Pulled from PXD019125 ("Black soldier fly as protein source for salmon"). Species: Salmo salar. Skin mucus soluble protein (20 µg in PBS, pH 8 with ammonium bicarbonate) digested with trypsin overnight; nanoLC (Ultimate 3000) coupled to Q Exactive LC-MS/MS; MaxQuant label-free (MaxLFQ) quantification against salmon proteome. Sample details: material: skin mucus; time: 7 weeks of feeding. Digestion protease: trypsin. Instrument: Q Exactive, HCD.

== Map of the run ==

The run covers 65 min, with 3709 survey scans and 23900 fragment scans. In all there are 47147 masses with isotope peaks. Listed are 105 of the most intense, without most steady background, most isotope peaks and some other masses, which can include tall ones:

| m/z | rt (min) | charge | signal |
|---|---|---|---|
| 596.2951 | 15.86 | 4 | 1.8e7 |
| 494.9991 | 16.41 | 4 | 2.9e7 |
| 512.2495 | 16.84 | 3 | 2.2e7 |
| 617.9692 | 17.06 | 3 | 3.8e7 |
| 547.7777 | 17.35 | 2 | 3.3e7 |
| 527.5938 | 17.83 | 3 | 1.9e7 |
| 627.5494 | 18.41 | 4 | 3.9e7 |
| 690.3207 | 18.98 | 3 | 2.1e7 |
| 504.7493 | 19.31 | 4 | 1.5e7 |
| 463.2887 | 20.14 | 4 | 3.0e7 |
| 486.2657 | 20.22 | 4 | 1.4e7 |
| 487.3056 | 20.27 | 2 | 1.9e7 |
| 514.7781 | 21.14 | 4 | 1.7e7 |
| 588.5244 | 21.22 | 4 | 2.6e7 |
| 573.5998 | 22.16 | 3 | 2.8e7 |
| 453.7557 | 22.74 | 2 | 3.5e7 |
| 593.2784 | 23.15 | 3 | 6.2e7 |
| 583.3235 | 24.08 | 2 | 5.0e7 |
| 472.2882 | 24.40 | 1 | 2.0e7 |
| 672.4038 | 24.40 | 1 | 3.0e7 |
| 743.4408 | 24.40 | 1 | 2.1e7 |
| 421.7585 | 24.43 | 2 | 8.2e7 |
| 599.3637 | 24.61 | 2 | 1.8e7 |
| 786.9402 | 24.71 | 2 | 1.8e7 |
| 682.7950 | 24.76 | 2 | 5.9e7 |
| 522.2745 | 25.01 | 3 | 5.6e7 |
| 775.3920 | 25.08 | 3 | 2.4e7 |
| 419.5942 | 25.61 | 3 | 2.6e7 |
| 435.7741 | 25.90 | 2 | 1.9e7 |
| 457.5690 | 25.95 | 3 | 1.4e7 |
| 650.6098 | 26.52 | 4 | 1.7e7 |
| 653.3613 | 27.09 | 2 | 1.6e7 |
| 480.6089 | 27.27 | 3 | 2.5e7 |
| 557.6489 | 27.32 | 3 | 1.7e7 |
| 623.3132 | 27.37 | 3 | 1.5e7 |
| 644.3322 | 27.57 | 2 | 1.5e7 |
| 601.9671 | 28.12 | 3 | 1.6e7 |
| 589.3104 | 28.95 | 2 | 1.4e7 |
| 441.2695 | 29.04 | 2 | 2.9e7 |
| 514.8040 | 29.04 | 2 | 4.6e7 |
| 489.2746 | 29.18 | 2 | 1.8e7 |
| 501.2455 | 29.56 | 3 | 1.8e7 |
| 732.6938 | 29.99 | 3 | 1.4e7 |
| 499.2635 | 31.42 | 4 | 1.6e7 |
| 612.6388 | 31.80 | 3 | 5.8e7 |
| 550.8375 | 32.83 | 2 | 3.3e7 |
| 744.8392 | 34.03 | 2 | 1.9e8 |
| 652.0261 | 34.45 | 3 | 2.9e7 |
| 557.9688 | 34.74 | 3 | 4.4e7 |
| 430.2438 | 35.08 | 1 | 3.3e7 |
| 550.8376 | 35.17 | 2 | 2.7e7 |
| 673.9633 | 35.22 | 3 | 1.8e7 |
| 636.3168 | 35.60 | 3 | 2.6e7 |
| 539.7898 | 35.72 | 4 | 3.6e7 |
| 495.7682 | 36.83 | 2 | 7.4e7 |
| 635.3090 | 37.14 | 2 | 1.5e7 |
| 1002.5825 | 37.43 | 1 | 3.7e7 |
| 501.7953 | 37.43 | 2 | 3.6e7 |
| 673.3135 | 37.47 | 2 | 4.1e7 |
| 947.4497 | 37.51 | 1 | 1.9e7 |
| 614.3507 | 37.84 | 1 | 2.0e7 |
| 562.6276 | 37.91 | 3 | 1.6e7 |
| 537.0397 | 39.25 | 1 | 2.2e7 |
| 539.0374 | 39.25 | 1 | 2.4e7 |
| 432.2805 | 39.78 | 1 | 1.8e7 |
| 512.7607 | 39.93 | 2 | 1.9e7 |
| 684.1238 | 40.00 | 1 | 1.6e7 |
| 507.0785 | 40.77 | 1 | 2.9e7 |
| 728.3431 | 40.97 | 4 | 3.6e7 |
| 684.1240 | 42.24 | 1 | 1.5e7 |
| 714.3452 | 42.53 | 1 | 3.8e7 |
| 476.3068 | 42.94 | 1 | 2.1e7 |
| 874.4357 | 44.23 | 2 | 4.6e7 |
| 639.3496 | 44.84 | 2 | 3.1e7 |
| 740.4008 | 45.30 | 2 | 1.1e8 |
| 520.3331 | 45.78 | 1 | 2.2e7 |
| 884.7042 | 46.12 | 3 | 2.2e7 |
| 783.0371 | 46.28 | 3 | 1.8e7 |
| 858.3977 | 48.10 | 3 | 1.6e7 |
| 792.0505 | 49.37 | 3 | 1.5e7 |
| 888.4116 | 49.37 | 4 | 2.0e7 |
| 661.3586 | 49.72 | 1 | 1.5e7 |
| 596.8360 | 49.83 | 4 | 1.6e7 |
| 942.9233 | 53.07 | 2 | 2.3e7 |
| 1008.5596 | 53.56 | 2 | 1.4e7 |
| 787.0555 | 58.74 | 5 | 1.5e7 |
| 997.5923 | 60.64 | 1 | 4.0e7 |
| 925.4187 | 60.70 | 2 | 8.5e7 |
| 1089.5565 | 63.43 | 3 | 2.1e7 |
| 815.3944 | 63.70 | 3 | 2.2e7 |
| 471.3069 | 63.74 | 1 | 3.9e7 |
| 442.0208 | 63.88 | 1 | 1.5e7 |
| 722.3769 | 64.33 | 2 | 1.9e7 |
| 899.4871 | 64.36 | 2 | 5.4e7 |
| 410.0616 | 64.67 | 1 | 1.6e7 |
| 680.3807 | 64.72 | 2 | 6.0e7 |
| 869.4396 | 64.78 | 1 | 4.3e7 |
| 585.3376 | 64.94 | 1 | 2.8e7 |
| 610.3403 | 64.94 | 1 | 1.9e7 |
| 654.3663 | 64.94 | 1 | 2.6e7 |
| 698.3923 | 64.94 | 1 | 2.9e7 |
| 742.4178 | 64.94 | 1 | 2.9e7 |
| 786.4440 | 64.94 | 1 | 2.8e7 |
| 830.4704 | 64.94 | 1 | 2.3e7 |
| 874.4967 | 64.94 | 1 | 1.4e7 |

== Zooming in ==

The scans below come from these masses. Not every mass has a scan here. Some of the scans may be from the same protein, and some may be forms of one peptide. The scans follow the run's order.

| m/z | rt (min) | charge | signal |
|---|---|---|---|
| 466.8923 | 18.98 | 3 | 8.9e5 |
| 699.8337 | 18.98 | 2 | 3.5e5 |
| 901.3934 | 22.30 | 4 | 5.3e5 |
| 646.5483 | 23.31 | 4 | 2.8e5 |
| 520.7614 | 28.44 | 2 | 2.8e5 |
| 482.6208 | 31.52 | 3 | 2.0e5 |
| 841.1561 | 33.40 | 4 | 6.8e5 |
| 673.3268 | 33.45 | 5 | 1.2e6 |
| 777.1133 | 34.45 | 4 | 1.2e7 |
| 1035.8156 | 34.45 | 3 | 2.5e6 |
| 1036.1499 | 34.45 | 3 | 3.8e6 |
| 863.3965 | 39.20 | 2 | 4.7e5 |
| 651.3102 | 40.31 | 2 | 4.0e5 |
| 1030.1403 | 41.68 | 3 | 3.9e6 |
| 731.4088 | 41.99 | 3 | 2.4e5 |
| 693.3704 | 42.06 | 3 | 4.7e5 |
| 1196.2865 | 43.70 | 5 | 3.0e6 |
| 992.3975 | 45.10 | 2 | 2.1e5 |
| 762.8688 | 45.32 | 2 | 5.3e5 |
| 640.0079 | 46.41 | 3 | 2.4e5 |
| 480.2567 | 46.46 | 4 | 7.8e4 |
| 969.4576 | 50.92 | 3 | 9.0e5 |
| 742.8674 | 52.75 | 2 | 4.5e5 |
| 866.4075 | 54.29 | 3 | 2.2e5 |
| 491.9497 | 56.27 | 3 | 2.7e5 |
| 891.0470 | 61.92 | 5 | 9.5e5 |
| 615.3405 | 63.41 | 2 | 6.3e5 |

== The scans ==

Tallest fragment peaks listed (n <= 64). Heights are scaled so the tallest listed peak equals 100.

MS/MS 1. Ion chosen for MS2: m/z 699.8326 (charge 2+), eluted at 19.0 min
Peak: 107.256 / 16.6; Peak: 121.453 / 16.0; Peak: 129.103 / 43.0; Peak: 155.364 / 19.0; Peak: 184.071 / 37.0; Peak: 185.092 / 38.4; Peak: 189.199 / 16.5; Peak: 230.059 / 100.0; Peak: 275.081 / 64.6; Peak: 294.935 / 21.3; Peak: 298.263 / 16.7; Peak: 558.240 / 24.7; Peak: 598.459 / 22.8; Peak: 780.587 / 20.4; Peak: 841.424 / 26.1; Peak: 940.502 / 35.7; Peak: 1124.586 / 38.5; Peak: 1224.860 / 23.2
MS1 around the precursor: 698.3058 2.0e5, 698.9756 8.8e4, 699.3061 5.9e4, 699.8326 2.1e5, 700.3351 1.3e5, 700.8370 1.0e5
Candidate peptides:
- C[Carbamidomethyl]NPSVGLIC[Carbamidomethyl]HNK [90%]
Marked peaks:
| m/z | ion |
|---|---|
| 129.103 | y1-H2O |
| 275.081 | b2 |
| 558.240 | b5 |
| 841.424 | b8 |
| 940.502 | y8 |
| 1124.586 | y10 |

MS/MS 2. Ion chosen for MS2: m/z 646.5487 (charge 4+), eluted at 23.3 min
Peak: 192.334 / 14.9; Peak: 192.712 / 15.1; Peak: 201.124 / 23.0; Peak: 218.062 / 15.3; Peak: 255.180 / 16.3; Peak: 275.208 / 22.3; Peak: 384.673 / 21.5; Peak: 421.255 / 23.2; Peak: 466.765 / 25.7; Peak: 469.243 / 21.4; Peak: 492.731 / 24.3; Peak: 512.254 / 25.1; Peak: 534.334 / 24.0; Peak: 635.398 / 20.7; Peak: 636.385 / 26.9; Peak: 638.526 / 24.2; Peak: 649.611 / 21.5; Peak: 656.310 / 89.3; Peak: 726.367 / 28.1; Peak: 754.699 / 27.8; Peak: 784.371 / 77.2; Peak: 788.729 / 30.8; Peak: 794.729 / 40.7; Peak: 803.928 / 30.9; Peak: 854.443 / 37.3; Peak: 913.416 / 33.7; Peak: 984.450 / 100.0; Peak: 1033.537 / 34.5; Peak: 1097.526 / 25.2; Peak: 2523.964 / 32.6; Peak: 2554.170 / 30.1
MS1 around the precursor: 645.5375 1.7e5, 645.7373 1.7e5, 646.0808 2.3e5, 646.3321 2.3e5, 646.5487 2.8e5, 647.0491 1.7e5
Candidate peptides:
- SAKHWELTGEGC[Carbamidomethyl]EIAEQGSHEAR isolated at M+1 [90%]
Marked peaks:
| m/z | ion |
|---|---|
| 492.731 | y9++ |
| 512.254 | y4 |
| 656.310 | y6 |
| 784.371 | y7 |
| 913.416 | y8 |
| 984.450 | y9 |
| 1097.526 | y10 |

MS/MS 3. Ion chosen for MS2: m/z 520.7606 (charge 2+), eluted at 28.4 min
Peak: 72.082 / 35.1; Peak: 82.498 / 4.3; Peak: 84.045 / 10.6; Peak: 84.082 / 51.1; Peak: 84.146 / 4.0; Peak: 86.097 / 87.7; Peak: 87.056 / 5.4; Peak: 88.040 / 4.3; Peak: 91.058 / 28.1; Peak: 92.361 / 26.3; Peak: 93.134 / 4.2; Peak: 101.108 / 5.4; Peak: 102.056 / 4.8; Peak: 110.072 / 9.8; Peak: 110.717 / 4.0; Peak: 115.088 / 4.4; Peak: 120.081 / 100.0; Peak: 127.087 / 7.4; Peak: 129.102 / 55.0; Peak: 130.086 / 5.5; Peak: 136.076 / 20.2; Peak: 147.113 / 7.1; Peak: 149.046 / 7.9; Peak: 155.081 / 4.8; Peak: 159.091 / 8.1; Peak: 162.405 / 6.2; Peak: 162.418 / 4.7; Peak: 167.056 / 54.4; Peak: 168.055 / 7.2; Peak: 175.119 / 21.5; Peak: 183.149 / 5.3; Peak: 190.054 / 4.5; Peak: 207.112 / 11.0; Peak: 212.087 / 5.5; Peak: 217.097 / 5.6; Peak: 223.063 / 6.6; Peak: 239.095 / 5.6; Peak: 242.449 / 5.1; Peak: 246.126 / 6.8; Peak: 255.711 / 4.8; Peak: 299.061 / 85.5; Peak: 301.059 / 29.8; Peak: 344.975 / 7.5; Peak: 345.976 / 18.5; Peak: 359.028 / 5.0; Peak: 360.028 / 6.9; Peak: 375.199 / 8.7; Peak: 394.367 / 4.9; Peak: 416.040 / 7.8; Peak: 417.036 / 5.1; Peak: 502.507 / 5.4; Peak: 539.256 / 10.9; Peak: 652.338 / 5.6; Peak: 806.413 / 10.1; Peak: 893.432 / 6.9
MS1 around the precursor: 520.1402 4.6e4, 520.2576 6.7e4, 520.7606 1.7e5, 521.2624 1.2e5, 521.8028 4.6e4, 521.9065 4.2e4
Candidate peptides:
- FSGPLNYSR [90%]
Marked peaks:
| m/z | ion |
|---|---|
| 86.097 | L/I immonium |
| 87.056 | N immonium |
| 120.081 | F immonium |
| 136.076 | Y immonium |
| 175.119 | y1 |
| 207.112 | a2 |
| 217.097 | b2-H2O |
| 375.199 | y6++ |
| 539.256 | y4 |
| 652.338 | y5 |
| 806.413 | y7 |

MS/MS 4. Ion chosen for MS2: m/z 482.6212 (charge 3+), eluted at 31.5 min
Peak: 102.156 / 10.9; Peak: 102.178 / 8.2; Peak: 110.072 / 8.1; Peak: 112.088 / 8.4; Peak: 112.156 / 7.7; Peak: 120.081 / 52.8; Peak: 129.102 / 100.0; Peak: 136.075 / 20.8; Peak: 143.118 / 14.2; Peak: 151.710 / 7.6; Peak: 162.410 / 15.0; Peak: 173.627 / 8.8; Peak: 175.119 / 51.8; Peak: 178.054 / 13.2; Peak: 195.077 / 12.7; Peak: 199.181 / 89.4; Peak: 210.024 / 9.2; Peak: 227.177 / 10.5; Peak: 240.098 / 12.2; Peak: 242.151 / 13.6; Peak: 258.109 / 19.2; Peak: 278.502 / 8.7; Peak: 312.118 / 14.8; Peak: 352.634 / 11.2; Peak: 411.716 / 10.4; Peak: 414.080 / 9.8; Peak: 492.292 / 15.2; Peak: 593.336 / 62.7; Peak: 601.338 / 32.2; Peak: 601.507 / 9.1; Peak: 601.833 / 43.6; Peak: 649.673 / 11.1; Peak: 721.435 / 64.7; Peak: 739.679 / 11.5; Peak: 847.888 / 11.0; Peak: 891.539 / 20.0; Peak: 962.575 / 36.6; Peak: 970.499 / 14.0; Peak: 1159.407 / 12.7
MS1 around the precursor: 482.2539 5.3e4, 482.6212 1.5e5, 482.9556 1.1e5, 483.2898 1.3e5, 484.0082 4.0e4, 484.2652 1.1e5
Candidate peptides:
- LLQEAGIKTAFVR [99%]
Marked peaks:
| m/z | ion |
|---|---|
| 120.081 | F immonium |
| 175.119 | y1 |
| 199.181 | a2 |
| 227.177 | b2 |
| 240.098 | QE-H2O internal |
| 242.151 | LQ internal |
| 258.109 | QE internal |
| 492.292 | y4 |
| 593.336 | y5 |
| 601.338 | y11-H2O++ |
| 601.833 | y11-NH3++ |
| 721.435 | y6 |
| 891.539 | y8 |
| 962.575 | y9 |

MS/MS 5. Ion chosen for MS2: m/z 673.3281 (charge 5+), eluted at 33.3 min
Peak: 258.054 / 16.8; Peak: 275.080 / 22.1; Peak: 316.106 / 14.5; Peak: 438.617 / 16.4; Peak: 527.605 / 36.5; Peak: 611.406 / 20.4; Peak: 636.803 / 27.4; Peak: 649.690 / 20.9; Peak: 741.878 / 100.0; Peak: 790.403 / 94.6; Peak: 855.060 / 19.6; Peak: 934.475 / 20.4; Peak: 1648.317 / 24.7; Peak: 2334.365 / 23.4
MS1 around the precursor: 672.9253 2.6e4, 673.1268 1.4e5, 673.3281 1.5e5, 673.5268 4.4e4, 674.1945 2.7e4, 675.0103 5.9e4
Candidate peptides:
- C[Carbamidomethyl]NPSVGLIC[Carbamidomethyl]HNKDQGTPPIC[Carbamidomethyl]YNYEIRVR isolated at M+2 [60%]
Marked peaks:
| m/z | ion |
|---|---|
| 258.054 | b2-NH3 |
| 275.080 | b2 |
| 636.803 | y9++ |
| 741.878 | y11++ |
| 790.403 | y12++ |

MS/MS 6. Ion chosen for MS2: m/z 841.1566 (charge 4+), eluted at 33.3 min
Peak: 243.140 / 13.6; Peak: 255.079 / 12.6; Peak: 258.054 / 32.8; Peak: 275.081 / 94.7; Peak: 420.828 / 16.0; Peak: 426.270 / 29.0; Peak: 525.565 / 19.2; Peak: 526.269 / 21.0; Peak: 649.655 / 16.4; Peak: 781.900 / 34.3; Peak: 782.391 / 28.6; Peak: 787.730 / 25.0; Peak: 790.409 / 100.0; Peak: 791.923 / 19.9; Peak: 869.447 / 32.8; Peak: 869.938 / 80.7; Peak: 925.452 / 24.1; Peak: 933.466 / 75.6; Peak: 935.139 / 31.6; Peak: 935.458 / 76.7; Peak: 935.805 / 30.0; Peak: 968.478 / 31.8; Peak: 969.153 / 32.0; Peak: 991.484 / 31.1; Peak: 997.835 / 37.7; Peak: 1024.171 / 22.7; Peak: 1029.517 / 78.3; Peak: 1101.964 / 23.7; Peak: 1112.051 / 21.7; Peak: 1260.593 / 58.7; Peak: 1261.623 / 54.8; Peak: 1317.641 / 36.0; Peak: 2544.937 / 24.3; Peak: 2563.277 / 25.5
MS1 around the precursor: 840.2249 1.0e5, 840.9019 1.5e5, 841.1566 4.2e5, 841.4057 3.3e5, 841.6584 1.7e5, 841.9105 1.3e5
Candidate peptides:
- C[Carbamidomethyl]NPSVGLIC[Carbamidomethyl]HNKDQGTPPIC[Carbamidomethyl]YNYEIRVR isolated at M+1 [90%]
Marked peaks:
| m/z | ion |
|---|---|
| 258.054 | b2-NH3 |
| 275.081 | b2 |
| 781.900 | y12-NH3++ |
| 790.409 | y12++ |
| 869.447 | y14++ |
| 933.466 | y15++ |
| 935.139 | y23+++ |
| 1029.517 | y26+++ |
| 1112.051 | y18++ |
| 1260.593 | y20++ |

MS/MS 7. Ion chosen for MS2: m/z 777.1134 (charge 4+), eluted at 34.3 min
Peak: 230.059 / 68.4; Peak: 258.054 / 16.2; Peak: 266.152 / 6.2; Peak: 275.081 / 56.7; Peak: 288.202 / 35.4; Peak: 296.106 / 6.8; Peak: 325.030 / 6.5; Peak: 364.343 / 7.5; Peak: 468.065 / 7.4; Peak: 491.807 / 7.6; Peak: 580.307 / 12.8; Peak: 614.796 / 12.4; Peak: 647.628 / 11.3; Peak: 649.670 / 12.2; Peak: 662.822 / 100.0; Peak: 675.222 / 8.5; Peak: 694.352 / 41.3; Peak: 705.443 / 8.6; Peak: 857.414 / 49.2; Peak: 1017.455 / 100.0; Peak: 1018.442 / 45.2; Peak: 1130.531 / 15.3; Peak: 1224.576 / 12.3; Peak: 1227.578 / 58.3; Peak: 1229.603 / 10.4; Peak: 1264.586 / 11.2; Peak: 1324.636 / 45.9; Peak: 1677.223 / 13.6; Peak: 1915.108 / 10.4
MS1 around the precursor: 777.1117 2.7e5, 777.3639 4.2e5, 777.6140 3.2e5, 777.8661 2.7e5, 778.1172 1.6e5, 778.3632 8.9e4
Candidate peptides:
- C[Carbamidomethyl]NPSVGLIC[Carbamidomethyl]HNKDQGTPPIC[Carbamidomethyl]YNYEIR [90%]
Marked peaks:
| m/z | ion |
|---|---|
| 258.054 | b2-NH3 |
| 275.081 | b2 |
| 288.202 | y2 |
| 580.307 | y4 |
| 662.822 | y10++ |
| 694.352 | y5 |
| 857.414 | y6 |
| 1017.455 | y7 |
| 1130.531 | y8 |
| 1227.578 | y9 |
| 1324.636 | y10 |

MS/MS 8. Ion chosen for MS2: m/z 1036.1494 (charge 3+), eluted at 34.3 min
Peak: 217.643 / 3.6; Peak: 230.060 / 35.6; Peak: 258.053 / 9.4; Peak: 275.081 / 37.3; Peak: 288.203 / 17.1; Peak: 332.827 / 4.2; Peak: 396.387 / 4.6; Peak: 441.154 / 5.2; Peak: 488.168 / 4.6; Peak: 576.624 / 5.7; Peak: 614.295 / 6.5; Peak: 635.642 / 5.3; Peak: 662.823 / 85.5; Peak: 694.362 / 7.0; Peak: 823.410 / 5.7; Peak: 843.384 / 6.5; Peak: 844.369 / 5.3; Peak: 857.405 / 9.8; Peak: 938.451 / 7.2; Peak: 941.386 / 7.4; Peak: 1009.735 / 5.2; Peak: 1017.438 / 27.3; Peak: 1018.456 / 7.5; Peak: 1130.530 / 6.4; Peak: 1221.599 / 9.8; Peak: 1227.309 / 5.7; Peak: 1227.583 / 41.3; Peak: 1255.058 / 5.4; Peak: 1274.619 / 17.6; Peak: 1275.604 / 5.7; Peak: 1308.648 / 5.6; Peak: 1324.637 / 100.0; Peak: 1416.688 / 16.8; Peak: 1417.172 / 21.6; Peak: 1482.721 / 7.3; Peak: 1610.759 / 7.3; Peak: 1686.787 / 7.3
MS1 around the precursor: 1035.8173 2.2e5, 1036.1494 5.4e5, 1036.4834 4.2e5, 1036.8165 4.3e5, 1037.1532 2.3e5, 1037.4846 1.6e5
Candidate peptides:
- C[Carbamidomethyl]NPSVGLIC[Carbamidomethyl]HNKDQGTPPIC[Carbamidomethyl]YNYEIR isolated at M+1 [90%]
Marked peaks:
| m/z | ion |
|---|---|
| 258.053 | b2-NH3 |
| 275.081 | b2 |
| 288.203 | y2 |
| 441.154 | b4-H2O |
| 614.295 | y9++ |
| 662.823 | y10++ |
| 823.410 | b8-H2O |
| 1017.438 | y7 |
| 1130.530 | y8 |
| 1227.583 | y9 |
| 1255.058 | b22-NH3++ |
| 1274.619 | y21++ |
| 1324.637 | y10 |
| 1610.759 | y13 |

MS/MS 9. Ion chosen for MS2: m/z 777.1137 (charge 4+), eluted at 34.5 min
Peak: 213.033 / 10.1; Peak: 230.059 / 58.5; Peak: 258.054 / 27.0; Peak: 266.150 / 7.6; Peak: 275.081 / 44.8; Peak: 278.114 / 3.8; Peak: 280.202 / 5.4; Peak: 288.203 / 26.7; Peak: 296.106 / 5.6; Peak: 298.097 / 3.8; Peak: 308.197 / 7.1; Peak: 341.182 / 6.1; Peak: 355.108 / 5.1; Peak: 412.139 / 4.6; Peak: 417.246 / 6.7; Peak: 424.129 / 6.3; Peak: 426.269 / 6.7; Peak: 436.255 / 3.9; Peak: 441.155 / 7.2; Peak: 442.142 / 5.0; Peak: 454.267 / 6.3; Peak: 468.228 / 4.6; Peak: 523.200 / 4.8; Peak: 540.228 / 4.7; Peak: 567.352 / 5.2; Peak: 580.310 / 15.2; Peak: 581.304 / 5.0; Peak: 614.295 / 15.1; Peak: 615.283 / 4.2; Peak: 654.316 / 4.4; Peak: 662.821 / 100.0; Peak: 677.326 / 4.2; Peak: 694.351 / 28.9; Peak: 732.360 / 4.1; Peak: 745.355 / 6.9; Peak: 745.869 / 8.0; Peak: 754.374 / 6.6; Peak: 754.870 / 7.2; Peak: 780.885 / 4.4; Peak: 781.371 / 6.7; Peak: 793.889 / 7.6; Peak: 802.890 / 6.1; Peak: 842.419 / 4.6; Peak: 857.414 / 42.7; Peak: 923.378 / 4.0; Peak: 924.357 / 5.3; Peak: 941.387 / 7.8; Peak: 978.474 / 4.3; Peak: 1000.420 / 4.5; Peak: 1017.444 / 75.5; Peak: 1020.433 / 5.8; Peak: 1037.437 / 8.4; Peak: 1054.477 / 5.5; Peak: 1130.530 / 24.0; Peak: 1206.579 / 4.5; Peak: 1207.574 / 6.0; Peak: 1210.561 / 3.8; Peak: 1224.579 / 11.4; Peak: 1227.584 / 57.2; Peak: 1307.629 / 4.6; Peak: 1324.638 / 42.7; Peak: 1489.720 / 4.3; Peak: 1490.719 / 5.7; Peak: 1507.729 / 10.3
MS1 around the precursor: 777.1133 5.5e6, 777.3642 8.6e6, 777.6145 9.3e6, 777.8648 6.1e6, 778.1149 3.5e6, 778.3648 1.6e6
The same precursor as scan 7 and at about the same time. The peaks in common include scan 7's y4, y5, y6, y7, y8, y9, y10 and y10++.
Candidate peptides:
- C[Carbamidomethyl]NPSVGLIC[Carbamidomethyl]HNKDQGTPPIC[Carbamidomethyl]YNYEIR [90%]
Marked peaks:
| m/z | ion |
|---|---|
| 258.054 | b2-NH3 |
| 275.081 | b2 |
| 278.114 | YN internal |
| 288.203 | y2 |
| 298.097 | C[Carbamidomethyl]H internal |
| 308.197 | PPI internal |
| 341.182 | PSVG internal |
| 355.108 | b3-NH3 |
| 412.139 | C[Carbamidomethyl]HN internal |
| 417.246 | y3 |
| 441.155 | b4-H2O |
| 442.142 | b4-NH3 |
| 454.267 | PSVGL internal |
| 468.228 | PPIC[Carbamidomethyl] internal |
| 540.228 | b5-H2O |
| 567.352 | PSVGLI internal |
| 580.310 | y4 |
| 614.295 | y9++ |
| 662.821 | y10++ |
| 677.326 | y5-NH3 |
| 694.351 | y5 |
| 857.414 | y6 |
| 1000.420 | y7-NH3 |
| 1017.444 | y7 |
| 1130.530 | y8 |
| 1210.561 | y9-NH3 |
| 1227.584 | y9 |
| 1324.638 | y10 |

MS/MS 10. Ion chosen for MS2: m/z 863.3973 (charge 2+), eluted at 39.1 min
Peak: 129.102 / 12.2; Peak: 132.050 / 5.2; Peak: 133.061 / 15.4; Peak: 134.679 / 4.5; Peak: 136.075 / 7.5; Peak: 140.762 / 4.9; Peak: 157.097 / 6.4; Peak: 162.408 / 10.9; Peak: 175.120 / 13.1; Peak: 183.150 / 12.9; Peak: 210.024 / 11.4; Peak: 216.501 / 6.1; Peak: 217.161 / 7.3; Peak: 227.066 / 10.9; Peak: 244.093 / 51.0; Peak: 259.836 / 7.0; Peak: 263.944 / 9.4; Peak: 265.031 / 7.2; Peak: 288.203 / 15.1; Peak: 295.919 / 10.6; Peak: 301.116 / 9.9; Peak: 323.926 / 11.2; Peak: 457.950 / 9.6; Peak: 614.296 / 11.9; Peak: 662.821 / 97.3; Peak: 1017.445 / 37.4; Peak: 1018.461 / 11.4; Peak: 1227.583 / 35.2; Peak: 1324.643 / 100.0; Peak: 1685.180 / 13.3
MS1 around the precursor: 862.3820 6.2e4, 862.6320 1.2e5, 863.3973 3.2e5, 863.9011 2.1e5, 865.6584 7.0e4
Relative to scan 7, this peptide measures about 1379.64 Da lighter. The peaks in common include scan 7's y2, y7, y9, y10 and y10++.
Candidate peptides:
- DQGTPPIC[Carbamidomethyl]YNYEIR [99%]
Marked peaks:
| m/z | ion |
|---|---|
| 136.075 | Y immonium |
| 175.120 | y1 |
| 227.066 | b2-NH3 |
| 244.093 | b2 |
| 288.203 | y2 |
| 301.116 | b3 |
| 614.296 | y9++ |
| 662.821 | y10++ |
| 1017.445 | y7 |
| 1227.583 | y9 |
| 1324.643 | y10 |

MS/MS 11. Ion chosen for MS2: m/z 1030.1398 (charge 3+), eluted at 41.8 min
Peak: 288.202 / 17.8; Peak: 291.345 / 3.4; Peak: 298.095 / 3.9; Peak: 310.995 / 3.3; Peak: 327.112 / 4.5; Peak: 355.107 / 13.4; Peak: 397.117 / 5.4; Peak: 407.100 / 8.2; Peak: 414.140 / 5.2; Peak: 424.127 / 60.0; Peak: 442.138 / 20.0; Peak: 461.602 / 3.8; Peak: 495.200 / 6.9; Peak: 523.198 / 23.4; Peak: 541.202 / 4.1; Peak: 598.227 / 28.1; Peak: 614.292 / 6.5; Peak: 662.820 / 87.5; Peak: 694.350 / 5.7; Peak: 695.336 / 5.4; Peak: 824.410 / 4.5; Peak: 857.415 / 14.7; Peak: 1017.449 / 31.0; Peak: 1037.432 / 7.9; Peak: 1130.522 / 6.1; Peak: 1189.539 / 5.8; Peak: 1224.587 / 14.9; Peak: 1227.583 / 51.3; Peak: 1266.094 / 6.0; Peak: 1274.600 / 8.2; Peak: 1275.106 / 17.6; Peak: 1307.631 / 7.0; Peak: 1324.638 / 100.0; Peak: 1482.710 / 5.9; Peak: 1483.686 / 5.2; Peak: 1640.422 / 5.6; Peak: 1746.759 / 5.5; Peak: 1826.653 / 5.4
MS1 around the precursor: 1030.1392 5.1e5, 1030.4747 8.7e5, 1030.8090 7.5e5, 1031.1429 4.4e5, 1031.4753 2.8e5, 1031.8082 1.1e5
Compared with scan 7, the neutral mass is about 17.03 Da lighter. Recurring here: scan 7's y2, y5, y6, y7, y8, y9, y10 and y10++.
Candidate peptides:
- C[Carbamidomethyl]N[Ammonia-loss]PSVGLIC[Carbamidomethyl]HNKDQGTPPIC[Carbamidomethyl]YNYEIR [70%]
Marked peaks:
| m/z | ion |
|---|---|
| 288.202 | y2 |
| 298.095 | C[Carbamidomethyl]H internal |
| 327.112 | a3 |
| 355.107 | b3 |
| 414.140 | a4 |
| 424.127 | b4-H2O |
| 442.138 | b4 |
| 523.198 | b5-H2O |
| 541.202 | b5 |
| 598.227 | b6 |
| 614.292 | y9++ |
| 662.820 | y10++ |
| 694.350 | y5 |
| 824.410 | b8 |
| 857.415 | y6 |
| 1017.449 | y7 |
| 1130.522 | y8 |
| 1189.539 | y19++ |
| 1227.583 | y9 |
| 1266.094 | y21-NH3++ |
| 1274.600 | y21++ |
| 1275.106 | y21++ M+1 |
| 1307.631 | y10-NH3 |
| 1324.638 | y10 |
| 1482.710 | y12 |
| 1746.759 | b16-H2O |

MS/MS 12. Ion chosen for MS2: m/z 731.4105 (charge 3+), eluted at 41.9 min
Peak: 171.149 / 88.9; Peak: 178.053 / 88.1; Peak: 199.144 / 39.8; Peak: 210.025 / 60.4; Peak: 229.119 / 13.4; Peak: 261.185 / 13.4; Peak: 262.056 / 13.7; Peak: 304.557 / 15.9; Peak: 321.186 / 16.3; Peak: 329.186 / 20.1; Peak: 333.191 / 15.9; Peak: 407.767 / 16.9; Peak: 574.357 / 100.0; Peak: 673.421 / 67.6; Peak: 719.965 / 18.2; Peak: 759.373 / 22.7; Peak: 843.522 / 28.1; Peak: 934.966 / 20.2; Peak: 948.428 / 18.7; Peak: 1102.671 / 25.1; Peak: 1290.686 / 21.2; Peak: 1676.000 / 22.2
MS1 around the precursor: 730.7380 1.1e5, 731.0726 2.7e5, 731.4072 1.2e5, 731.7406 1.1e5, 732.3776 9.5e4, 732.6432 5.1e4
Candidate peptides: unassigned

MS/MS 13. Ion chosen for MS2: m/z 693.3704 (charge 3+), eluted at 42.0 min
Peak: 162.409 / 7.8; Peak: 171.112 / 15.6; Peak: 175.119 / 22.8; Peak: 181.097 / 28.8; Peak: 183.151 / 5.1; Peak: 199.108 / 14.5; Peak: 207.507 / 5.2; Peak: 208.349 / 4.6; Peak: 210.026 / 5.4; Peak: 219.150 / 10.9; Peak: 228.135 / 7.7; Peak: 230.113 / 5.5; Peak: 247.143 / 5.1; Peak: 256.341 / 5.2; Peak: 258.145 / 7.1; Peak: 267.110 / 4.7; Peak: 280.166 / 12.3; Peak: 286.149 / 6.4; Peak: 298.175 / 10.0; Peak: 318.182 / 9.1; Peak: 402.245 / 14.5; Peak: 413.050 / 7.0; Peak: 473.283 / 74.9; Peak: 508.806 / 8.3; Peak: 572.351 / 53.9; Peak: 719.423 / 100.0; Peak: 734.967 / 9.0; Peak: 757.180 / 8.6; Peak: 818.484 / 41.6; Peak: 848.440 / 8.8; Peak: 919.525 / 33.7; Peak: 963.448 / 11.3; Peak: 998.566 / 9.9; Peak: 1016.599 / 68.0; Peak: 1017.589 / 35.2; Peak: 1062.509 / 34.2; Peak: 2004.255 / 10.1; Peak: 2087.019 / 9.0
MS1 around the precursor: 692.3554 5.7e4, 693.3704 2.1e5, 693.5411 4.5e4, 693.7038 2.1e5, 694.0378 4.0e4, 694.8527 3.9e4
Candidate peptides:
- IKAEYEGDGVPTVFVAVAGR [90%]
Marked peaks:
| m/z | ion |
|---|---|
| 171.112 | VA internal |
| 175.119 | y1 |
| 181.097 | PT-H2O internal |
| 199.108 | PT internal |
| 219.150 | VF-CO internal |
| 228.135 | VAG internal |
| 247.143 | VF internal |
| 280.166 | VPT-H2O internal |
| 286.149 | y3-NH3 |
| 298.175 | VPT internal |
| 318.182 | FVA internal |
| 402.245 | y4 |
| 473.283 | y5 |
| 508.806 | y10++ |
| 572.351 | y6 |
| 719.423 | y7 |
| 818.484 | y8 |
| 919.525 | y9 |
| 963.448 | b9 |
| 998.566 | y10-H2O |
| 1016.599 | y10 |
| 1062.509 | b10 |

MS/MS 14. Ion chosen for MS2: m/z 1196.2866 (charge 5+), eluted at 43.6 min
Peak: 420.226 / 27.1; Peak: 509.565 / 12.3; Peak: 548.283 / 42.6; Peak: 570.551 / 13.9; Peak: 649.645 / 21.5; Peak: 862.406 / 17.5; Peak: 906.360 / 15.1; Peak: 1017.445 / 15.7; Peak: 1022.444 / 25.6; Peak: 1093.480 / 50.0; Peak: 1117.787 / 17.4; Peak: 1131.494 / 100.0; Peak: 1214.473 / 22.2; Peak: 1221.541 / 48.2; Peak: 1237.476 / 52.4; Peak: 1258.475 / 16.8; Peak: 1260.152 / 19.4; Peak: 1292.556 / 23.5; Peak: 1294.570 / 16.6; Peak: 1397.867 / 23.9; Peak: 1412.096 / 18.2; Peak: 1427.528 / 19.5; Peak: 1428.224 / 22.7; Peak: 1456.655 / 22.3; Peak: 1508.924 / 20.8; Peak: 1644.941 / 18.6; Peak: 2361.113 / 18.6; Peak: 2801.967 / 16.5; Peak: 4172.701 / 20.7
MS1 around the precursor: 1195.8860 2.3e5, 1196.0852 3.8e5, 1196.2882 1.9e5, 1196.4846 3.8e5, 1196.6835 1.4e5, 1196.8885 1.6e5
Candidate peptides: no confident match

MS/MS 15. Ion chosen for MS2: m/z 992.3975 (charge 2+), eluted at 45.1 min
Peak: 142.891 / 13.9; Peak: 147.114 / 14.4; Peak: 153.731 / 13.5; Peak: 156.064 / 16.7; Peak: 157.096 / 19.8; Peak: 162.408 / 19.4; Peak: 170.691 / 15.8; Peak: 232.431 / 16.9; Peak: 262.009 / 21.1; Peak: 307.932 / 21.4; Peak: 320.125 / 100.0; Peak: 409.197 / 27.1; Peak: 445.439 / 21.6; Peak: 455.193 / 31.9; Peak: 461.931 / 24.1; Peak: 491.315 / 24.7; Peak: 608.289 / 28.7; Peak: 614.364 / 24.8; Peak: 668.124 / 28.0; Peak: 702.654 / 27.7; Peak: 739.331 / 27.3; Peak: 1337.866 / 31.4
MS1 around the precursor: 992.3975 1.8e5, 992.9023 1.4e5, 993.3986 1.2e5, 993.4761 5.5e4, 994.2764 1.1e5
Candidate peptides:
- FGDYQC[Carbamidomethyl]NSAMAMAQMMK [90%]
Marked peaks:
| m/z | ion |
|---|---|
| 147.114 | y1 |
| 320.125 | b3 |
| 409.197 | y3 |
| 608.289 | y5 |
| 739.331 | y6 |

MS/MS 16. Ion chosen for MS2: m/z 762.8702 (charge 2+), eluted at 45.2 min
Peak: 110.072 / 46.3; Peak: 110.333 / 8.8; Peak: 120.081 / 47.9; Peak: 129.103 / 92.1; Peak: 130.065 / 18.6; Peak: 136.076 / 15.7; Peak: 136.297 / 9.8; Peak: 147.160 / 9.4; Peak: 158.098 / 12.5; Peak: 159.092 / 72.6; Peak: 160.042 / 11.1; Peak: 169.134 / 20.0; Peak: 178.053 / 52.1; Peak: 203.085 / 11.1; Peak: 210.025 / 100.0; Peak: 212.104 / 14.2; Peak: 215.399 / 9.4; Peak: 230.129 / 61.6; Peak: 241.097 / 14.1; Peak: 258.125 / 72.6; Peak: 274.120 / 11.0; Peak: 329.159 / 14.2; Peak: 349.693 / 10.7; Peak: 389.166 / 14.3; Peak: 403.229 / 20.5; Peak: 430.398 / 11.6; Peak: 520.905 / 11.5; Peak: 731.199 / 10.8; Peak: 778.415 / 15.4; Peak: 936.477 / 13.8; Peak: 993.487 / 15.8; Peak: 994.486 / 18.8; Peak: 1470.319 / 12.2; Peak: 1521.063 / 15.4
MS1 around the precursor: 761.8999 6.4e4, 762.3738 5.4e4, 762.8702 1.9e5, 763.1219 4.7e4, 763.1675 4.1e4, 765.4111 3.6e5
Candidate peptides:
- WAMAAGASFLDAQGK isolated at M+1 [90%]
Marked peaks:
| m/z | ion |
|---|---|
| 120.081 | F immonium |
| 129.103 | y1-H2O |
| 159.092 | W immonium |
| 230.129 | a2 |
| 258.125 | b2 |
| 274.120 | AMA internal |
| 389.166 | b3 |
| 403.229 | y4 |
| 778.415 | y7 |
| 936.477 | y9 |
| 993.487 | y10 |
| 994.486 | y10 M+1 |

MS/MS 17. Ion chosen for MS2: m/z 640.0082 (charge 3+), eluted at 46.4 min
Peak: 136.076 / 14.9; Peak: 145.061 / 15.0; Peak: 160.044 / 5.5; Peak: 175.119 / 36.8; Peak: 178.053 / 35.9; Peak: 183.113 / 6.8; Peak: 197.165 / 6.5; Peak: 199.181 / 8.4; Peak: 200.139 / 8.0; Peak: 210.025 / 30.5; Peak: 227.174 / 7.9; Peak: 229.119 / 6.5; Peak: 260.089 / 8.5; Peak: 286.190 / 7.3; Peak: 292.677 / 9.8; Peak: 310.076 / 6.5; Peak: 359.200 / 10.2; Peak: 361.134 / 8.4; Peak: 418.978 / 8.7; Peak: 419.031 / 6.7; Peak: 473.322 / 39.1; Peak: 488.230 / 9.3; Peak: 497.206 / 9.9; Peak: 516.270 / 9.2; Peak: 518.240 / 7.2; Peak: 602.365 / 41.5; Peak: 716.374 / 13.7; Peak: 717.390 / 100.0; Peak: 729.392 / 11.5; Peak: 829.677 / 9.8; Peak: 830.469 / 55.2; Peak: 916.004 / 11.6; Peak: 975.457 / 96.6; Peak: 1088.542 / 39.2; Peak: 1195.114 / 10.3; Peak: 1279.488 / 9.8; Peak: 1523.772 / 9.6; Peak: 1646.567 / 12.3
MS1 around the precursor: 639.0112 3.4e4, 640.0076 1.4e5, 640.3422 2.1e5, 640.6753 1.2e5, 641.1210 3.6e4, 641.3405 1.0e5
Candidate peptides:
- SGDTVRLMDLLDEGLKR [99%]
Marked peaks:
| m/z | ion |
|---|---|
| 145.061 | b2 |
| 175.119 | y1 |
| 199.181 | LL-CO internal |
| 200.139 | y3-NH3++ |
| 227.174 | LL internal |
| 229.119 | DL internal |
| 260.089 | b3 |
| 286.190 | y2-NH3 |
| 292.677 | y5-H2O++ |
| 359.200 | y6++ |
| 361.134 | b4 |
| 473.322 | y4 |
| 488.230 | b9++ |
| 602.365 | y5 |
| 717.390 | y6 |
| 729.392 | b7 |
| 830.469 | y7 |
| 916.004 | y16++ |
| 975.457 | b9 |
| 1088.542 | b10 |

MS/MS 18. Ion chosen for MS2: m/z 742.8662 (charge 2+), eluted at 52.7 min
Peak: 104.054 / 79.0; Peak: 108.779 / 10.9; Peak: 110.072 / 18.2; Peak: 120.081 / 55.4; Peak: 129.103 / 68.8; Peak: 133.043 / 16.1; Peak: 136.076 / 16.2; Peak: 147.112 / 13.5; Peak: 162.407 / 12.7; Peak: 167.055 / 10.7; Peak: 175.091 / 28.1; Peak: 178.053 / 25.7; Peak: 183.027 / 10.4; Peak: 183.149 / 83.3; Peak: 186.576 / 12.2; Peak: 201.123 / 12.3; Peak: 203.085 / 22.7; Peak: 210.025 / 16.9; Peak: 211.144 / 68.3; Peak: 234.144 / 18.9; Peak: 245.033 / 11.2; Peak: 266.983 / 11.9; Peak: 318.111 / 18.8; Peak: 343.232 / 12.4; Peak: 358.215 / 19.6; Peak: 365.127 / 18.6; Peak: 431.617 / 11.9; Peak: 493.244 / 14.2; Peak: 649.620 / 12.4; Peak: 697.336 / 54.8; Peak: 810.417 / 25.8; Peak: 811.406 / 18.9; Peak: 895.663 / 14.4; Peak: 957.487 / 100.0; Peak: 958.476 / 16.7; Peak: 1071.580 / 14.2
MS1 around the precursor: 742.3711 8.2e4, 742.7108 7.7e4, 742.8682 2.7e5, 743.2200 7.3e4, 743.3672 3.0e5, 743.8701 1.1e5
Candidate peptides:
- MADPIFIGFC[Carbamidomethyl]VSK [99%]
Marked peaks:
| m/z | ion |
|---|---|
| 104.054 | M immonium |
| 120.081 | F immonium |
| 129.103 | y1-H2O |
| 133.043 | C(cam) immonium |
| 147.112 | y1 |
| 175.091 | a2 |
| 183.149 | PI-CO internal |
| 203.085 | b2 |
| 211.144 | PI internal |
| 234.144 | y2 |
| 318.111 | b3 |
| 358.215 | PIF internal |
| 365.127 | GFC[Carbamidomethyl] internal |
| 493.244 | y4 |
| 697.336 | y6 |
| 810.417 | y7 |
| 957.487 | y8 |

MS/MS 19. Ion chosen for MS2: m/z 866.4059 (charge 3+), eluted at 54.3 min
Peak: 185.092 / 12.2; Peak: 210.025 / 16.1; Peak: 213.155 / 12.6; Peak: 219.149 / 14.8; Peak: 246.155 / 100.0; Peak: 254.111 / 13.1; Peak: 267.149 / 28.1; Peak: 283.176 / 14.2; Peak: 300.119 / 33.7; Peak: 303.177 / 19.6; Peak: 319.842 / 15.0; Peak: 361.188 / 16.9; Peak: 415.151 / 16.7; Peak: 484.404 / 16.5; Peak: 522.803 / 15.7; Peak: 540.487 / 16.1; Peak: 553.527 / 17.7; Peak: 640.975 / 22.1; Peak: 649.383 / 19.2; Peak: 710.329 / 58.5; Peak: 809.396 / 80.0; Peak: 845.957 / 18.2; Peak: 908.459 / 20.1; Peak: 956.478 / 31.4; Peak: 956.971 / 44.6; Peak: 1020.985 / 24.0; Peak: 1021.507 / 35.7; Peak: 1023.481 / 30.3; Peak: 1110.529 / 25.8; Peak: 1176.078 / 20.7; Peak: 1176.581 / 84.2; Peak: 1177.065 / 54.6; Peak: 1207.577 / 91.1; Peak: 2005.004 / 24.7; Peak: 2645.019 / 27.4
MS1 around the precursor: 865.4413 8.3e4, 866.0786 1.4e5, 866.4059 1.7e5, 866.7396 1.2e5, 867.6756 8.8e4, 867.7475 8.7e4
Candidate peptides:
- FFQEN[Deamidated]KYFGLDPSDVVMFEQR [70%]
- FFQ[Deamidated]ENKYFGLDPSDVVMFEQR [10%]
- FFQENKYFGLDPSDVVMFEQR isolated at M+1 [5%]
Marked peaks, taking the likeliest candidate:
| m/z | ion |
|---|---|
| 267.149 | a2 |
| 300.119 | DPS internal |
| 303.177 | y2 |
| 710.329 | y5 |
| 809.396 | y6 |
| 908.459 | y7 |
| 956.971 | y16-H2O++ |
| 1110.529 | y9 |
| 1207.577 | y10 |

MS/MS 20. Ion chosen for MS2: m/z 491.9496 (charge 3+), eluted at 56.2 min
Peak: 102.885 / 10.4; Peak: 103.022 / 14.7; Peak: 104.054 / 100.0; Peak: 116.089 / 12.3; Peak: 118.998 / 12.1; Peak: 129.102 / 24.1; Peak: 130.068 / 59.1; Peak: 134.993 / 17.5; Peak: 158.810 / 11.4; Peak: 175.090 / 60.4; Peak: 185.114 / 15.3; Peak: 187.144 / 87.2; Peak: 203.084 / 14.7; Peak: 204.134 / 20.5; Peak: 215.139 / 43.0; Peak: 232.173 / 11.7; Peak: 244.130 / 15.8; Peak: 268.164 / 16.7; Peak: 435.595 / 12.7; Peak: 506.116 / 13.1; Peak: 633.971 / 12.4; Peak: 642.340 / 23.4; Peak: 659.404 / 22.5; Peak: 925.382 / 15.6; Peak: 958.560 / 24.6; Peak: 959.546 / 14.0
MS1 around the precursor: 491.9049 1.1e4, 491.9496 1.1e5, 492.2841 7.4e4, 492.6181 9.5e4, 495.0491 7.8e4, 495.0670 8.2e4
Candidate peptides:
- MATLVDAIDKVLGK [90%]
Marked peaks:
| m/z | ion |
|---|---|
| 104.054 | M immonium |
| 129.102 | y1-H2O |
| 175.090 | a2 |
| 203.084 | b2 |
| 204.134 | y2 |
| 659.404 | y6 |
| 958.560 | y9 |

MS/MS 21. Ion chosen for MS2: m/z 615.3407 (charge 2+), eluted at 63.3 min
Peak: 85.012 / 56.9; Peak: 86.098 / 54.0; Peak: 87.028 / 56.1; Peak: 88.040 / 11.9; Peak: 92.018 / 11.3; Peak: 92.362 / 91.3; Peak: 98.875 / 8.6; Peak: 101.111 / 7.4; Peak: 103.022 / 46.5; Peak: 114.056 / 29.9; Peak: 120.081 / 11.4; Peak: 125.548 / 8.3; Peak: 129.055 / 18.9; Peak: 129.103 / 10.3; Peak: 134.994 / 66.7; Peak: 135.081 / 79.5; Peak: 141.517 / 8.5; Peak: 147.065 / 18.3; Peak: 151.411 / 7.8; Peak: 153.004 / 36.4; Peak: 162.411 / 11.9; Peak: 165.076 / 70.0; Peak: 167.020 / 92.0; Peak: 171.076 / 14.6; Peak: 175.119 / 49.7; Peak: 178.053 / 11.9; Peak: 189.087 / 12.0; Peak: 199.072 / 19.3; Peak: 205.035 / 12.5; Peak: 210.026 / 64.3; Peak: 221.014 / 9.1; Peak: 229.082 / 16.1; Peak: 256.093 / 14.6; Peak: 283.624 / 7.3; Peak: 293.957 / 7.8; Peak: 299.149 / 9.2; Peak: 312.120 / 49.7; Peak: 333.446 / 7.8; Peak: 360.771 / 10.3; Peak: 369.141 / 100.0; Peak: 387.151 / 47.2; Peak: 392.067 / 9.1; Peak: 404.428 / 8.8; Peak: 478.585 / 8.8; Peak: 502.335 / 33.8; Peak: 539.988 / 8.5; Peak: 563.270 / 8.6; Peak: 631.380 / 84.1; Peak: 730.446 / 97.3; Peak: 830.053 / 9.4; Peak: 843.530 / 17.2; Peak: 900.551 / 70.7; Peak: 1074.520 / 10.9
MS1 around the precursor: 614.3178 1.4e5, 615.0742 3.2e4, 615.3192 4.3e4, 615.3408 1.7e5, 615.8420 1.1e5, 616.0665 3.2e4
Candidate peptides:
- [Acetyl]-ADTGLVETLLR [99%]
Marked peaks:
| m/z | ion |
|---|---|
| 86.098 | L/I immonium |
| 88.040 | D immonium |
| 114.056 | b1 |
| 175.119 | y1 |
| 229.082 | b2 |
| 312.120 | b3-H2O |
| 369.141 | b4-H2O |
| 387.151 | b4 |
| 502.335 | y4 |
| 631.380 | y5 |
| 730.446 | y6 |
| 843.530 | y7 |
| 900.551 | y8 |

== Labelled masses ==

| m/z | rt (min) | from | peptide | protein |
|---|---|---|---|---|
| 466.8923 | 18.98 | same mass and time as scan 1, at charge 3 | C[Carbamidomethyl]NPSVGLIC[Carbamidomethyl]HNK | LOW QUALITY PROTEIN: mucin-2 (A0ABM3CDV4) |
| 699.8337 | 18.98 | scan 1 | C[Carbamidomethyl]NPSVGLIC[Carbamidomethyl]HNK | LOW QUALITY PROTEIN: mucin-2 (A0ABM3CDV4) |
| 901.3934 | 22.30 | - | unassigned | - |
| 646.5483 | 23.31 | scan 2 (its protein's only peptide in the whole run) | SAKHWELTGEGC[Carbamidomethyl]EIAEQGSHEAR isolated at M+1 | Phenylalanine--tRNA ligase alpha subunit (A0A1S3R9E7) (rests on one peptide) |
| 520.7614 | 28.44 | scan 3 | FSGPLNYSR | lum |
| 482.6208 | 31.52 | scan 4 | LLQEAGIKTAFVR | Uncharacterized protein isoform X1 (A0A1S3KIT4) |
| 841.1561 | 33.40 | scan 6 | C[Carbamidomethyl]NPSVGLIC[Carbamidomethyl]HNKDQGTPPIC[Carbamidomethyl]YNYEIRVR isolated at M+1 | LOW QUALITY PROTEIN: mucin-2 (A0ABM3CDV4) |
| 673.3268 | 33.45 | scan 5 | C[Carbamidomethyl]NPSVGLIC[Carbamidomethyl]HNKDQGTPPIC[Carbamidomethyl]YNYEIRVR isolated at M+2 (uncertain) | LOW QUALITY PROTEIN: mucin-2 (A0ABM3CDV4), if the peptide is right |
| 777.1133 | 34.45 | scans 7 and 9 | C[Carbamidomethyl]NPSVGLIC[Carbamidomethyl]HNKDQGTPPIC[Carbamidomethyl]YNYEIR | LOW QUALITY PROTEIN: mucin-2 (A0ABM3CDV4) |
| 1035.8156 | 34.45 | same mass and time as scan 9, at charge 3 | C[Carbamidomethyl]NPSVGLIC[Carbamidomethyl]HNKDQGTPPIC[Carbamidomethyl]YNYEIR | LOW QUALITY PROTEIN: mucin-2 (A0ABM3CDV4) |
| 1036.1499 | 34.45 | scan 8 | C[Carbamidomethyl]NPSVGLIC[Carbamidomethyl]HNKDQGTPPIC[Carbamidomethyl]YNYEIR isolated at M+1 | LOW QUALITY PROTEIN: mucin-2 (A0ABM3CDV4) |
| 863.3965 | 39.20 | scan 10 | DQGTPPIC[Carbamidomethyl]YNYEIR | LOW QUALITY PROTEIN: mucin-2 (A0ABM3CDV4) |
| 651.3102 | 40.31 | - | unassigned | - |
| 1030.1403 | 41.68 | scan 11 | C[Carbamidomethyl]N[Ammonia-loss]PSVGLIC[Carbamidomethyl]HNKDQGTPPIC[Carbamidomethyl]YNYEIR (uncertain) | LOW QUALITY PROTEIN: mucin-2 (A0ABM3CDV4), if the peptide is right |
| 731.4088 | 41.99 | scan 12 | unassigned | - |
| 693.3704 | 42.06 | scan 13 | IKAEYEGDGVPTVFVAVAGR | Uncharacterized protein isoform X1 (A0A1S3KIT4) |
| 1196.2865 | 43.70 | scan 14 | unassigned | - |
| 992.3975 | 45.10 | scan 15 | FGDYQC[Carbamidomethyl]NSAMAMAQMMK | Arginine--tRNA ligase, cytoplasmic (A0A1S3LSA1) |
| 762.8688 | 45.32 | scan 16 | WAMAAGASFLDAQGK isolated at M+1 | uap1l1 |
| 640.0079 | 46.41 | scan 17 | SGDTVRLMDLLDEGLKR | Arginine--tRNA ligase, cytoplasmic (A0A1S3LSA1) |
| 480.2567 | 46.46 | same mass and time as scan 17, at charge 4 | SGDTVRLMDLLDEGLKR | Arginine--tRNA ligase, cytoplasmic (A0A1S3LSA1) |
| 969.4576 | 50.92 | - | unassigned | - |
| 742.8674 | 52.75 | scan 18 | MADPIFIGFC[Carbamidomethyl]VSK | uap1l1 |
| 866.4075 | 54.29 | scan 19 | FFQEN[Deamidated]KYFGLDPSDVVMFEQR (uncertain) | uap1l1 |
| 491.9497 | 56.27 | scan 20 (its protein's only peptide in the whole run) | MATLVDAIDKVLGK | sepw1 (rests on one peptide) |
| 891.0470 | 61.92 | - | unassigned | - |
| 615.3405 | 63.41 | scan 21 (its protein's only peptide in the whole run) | [Acetyl]-ADTGLVETLLR | Phenylalanine--tRNA ligase alpha subunit (A0A1S3R9E7) (rests on one peptide) |

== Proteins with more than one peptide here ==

- Scans 1, 6, 7, 8, 9 and 10: 4 peptides of LOW QUALITY PROTEIN: mucin-2 (LOC106592222, A0ABM3CDV4). These scans cover residues 1439-1466 of its 2507 residues. Scans 5 and 11 may belong here too.
- Scans 2 and 21: 2 peptides of Phenylalanine--tRNA ligase alpha subunit (LOC106601350, A0A1S3R9E7). These scans cover residues 2-12 and 57-79 of its 497 residues.
- Scans 4 and 13: 2 peptides of Uncharacterized protein isoform X1 (LOC106560280, A0A1S3KIT4). These scans cover residues 665-677 and 910-929 of its 1023 residues.
- Scans 15 and 17: 2 peptides of Arginine--tRNA ligase, cytoplasmic (LOC106568002, A0A1S3LSA1). These scans cover residues 110-126 and 456-472 of its 660 residues.
- Scans 16, 18 and 19: 3 peptides of UDP-N-acetylhexosamine pyrophosphorylase-like protein 1 isoform X1 (uap1l1, A0A1S3M5Z1). These scans cover residues 179-199, 261-273 and 433-447 of its 505 residues.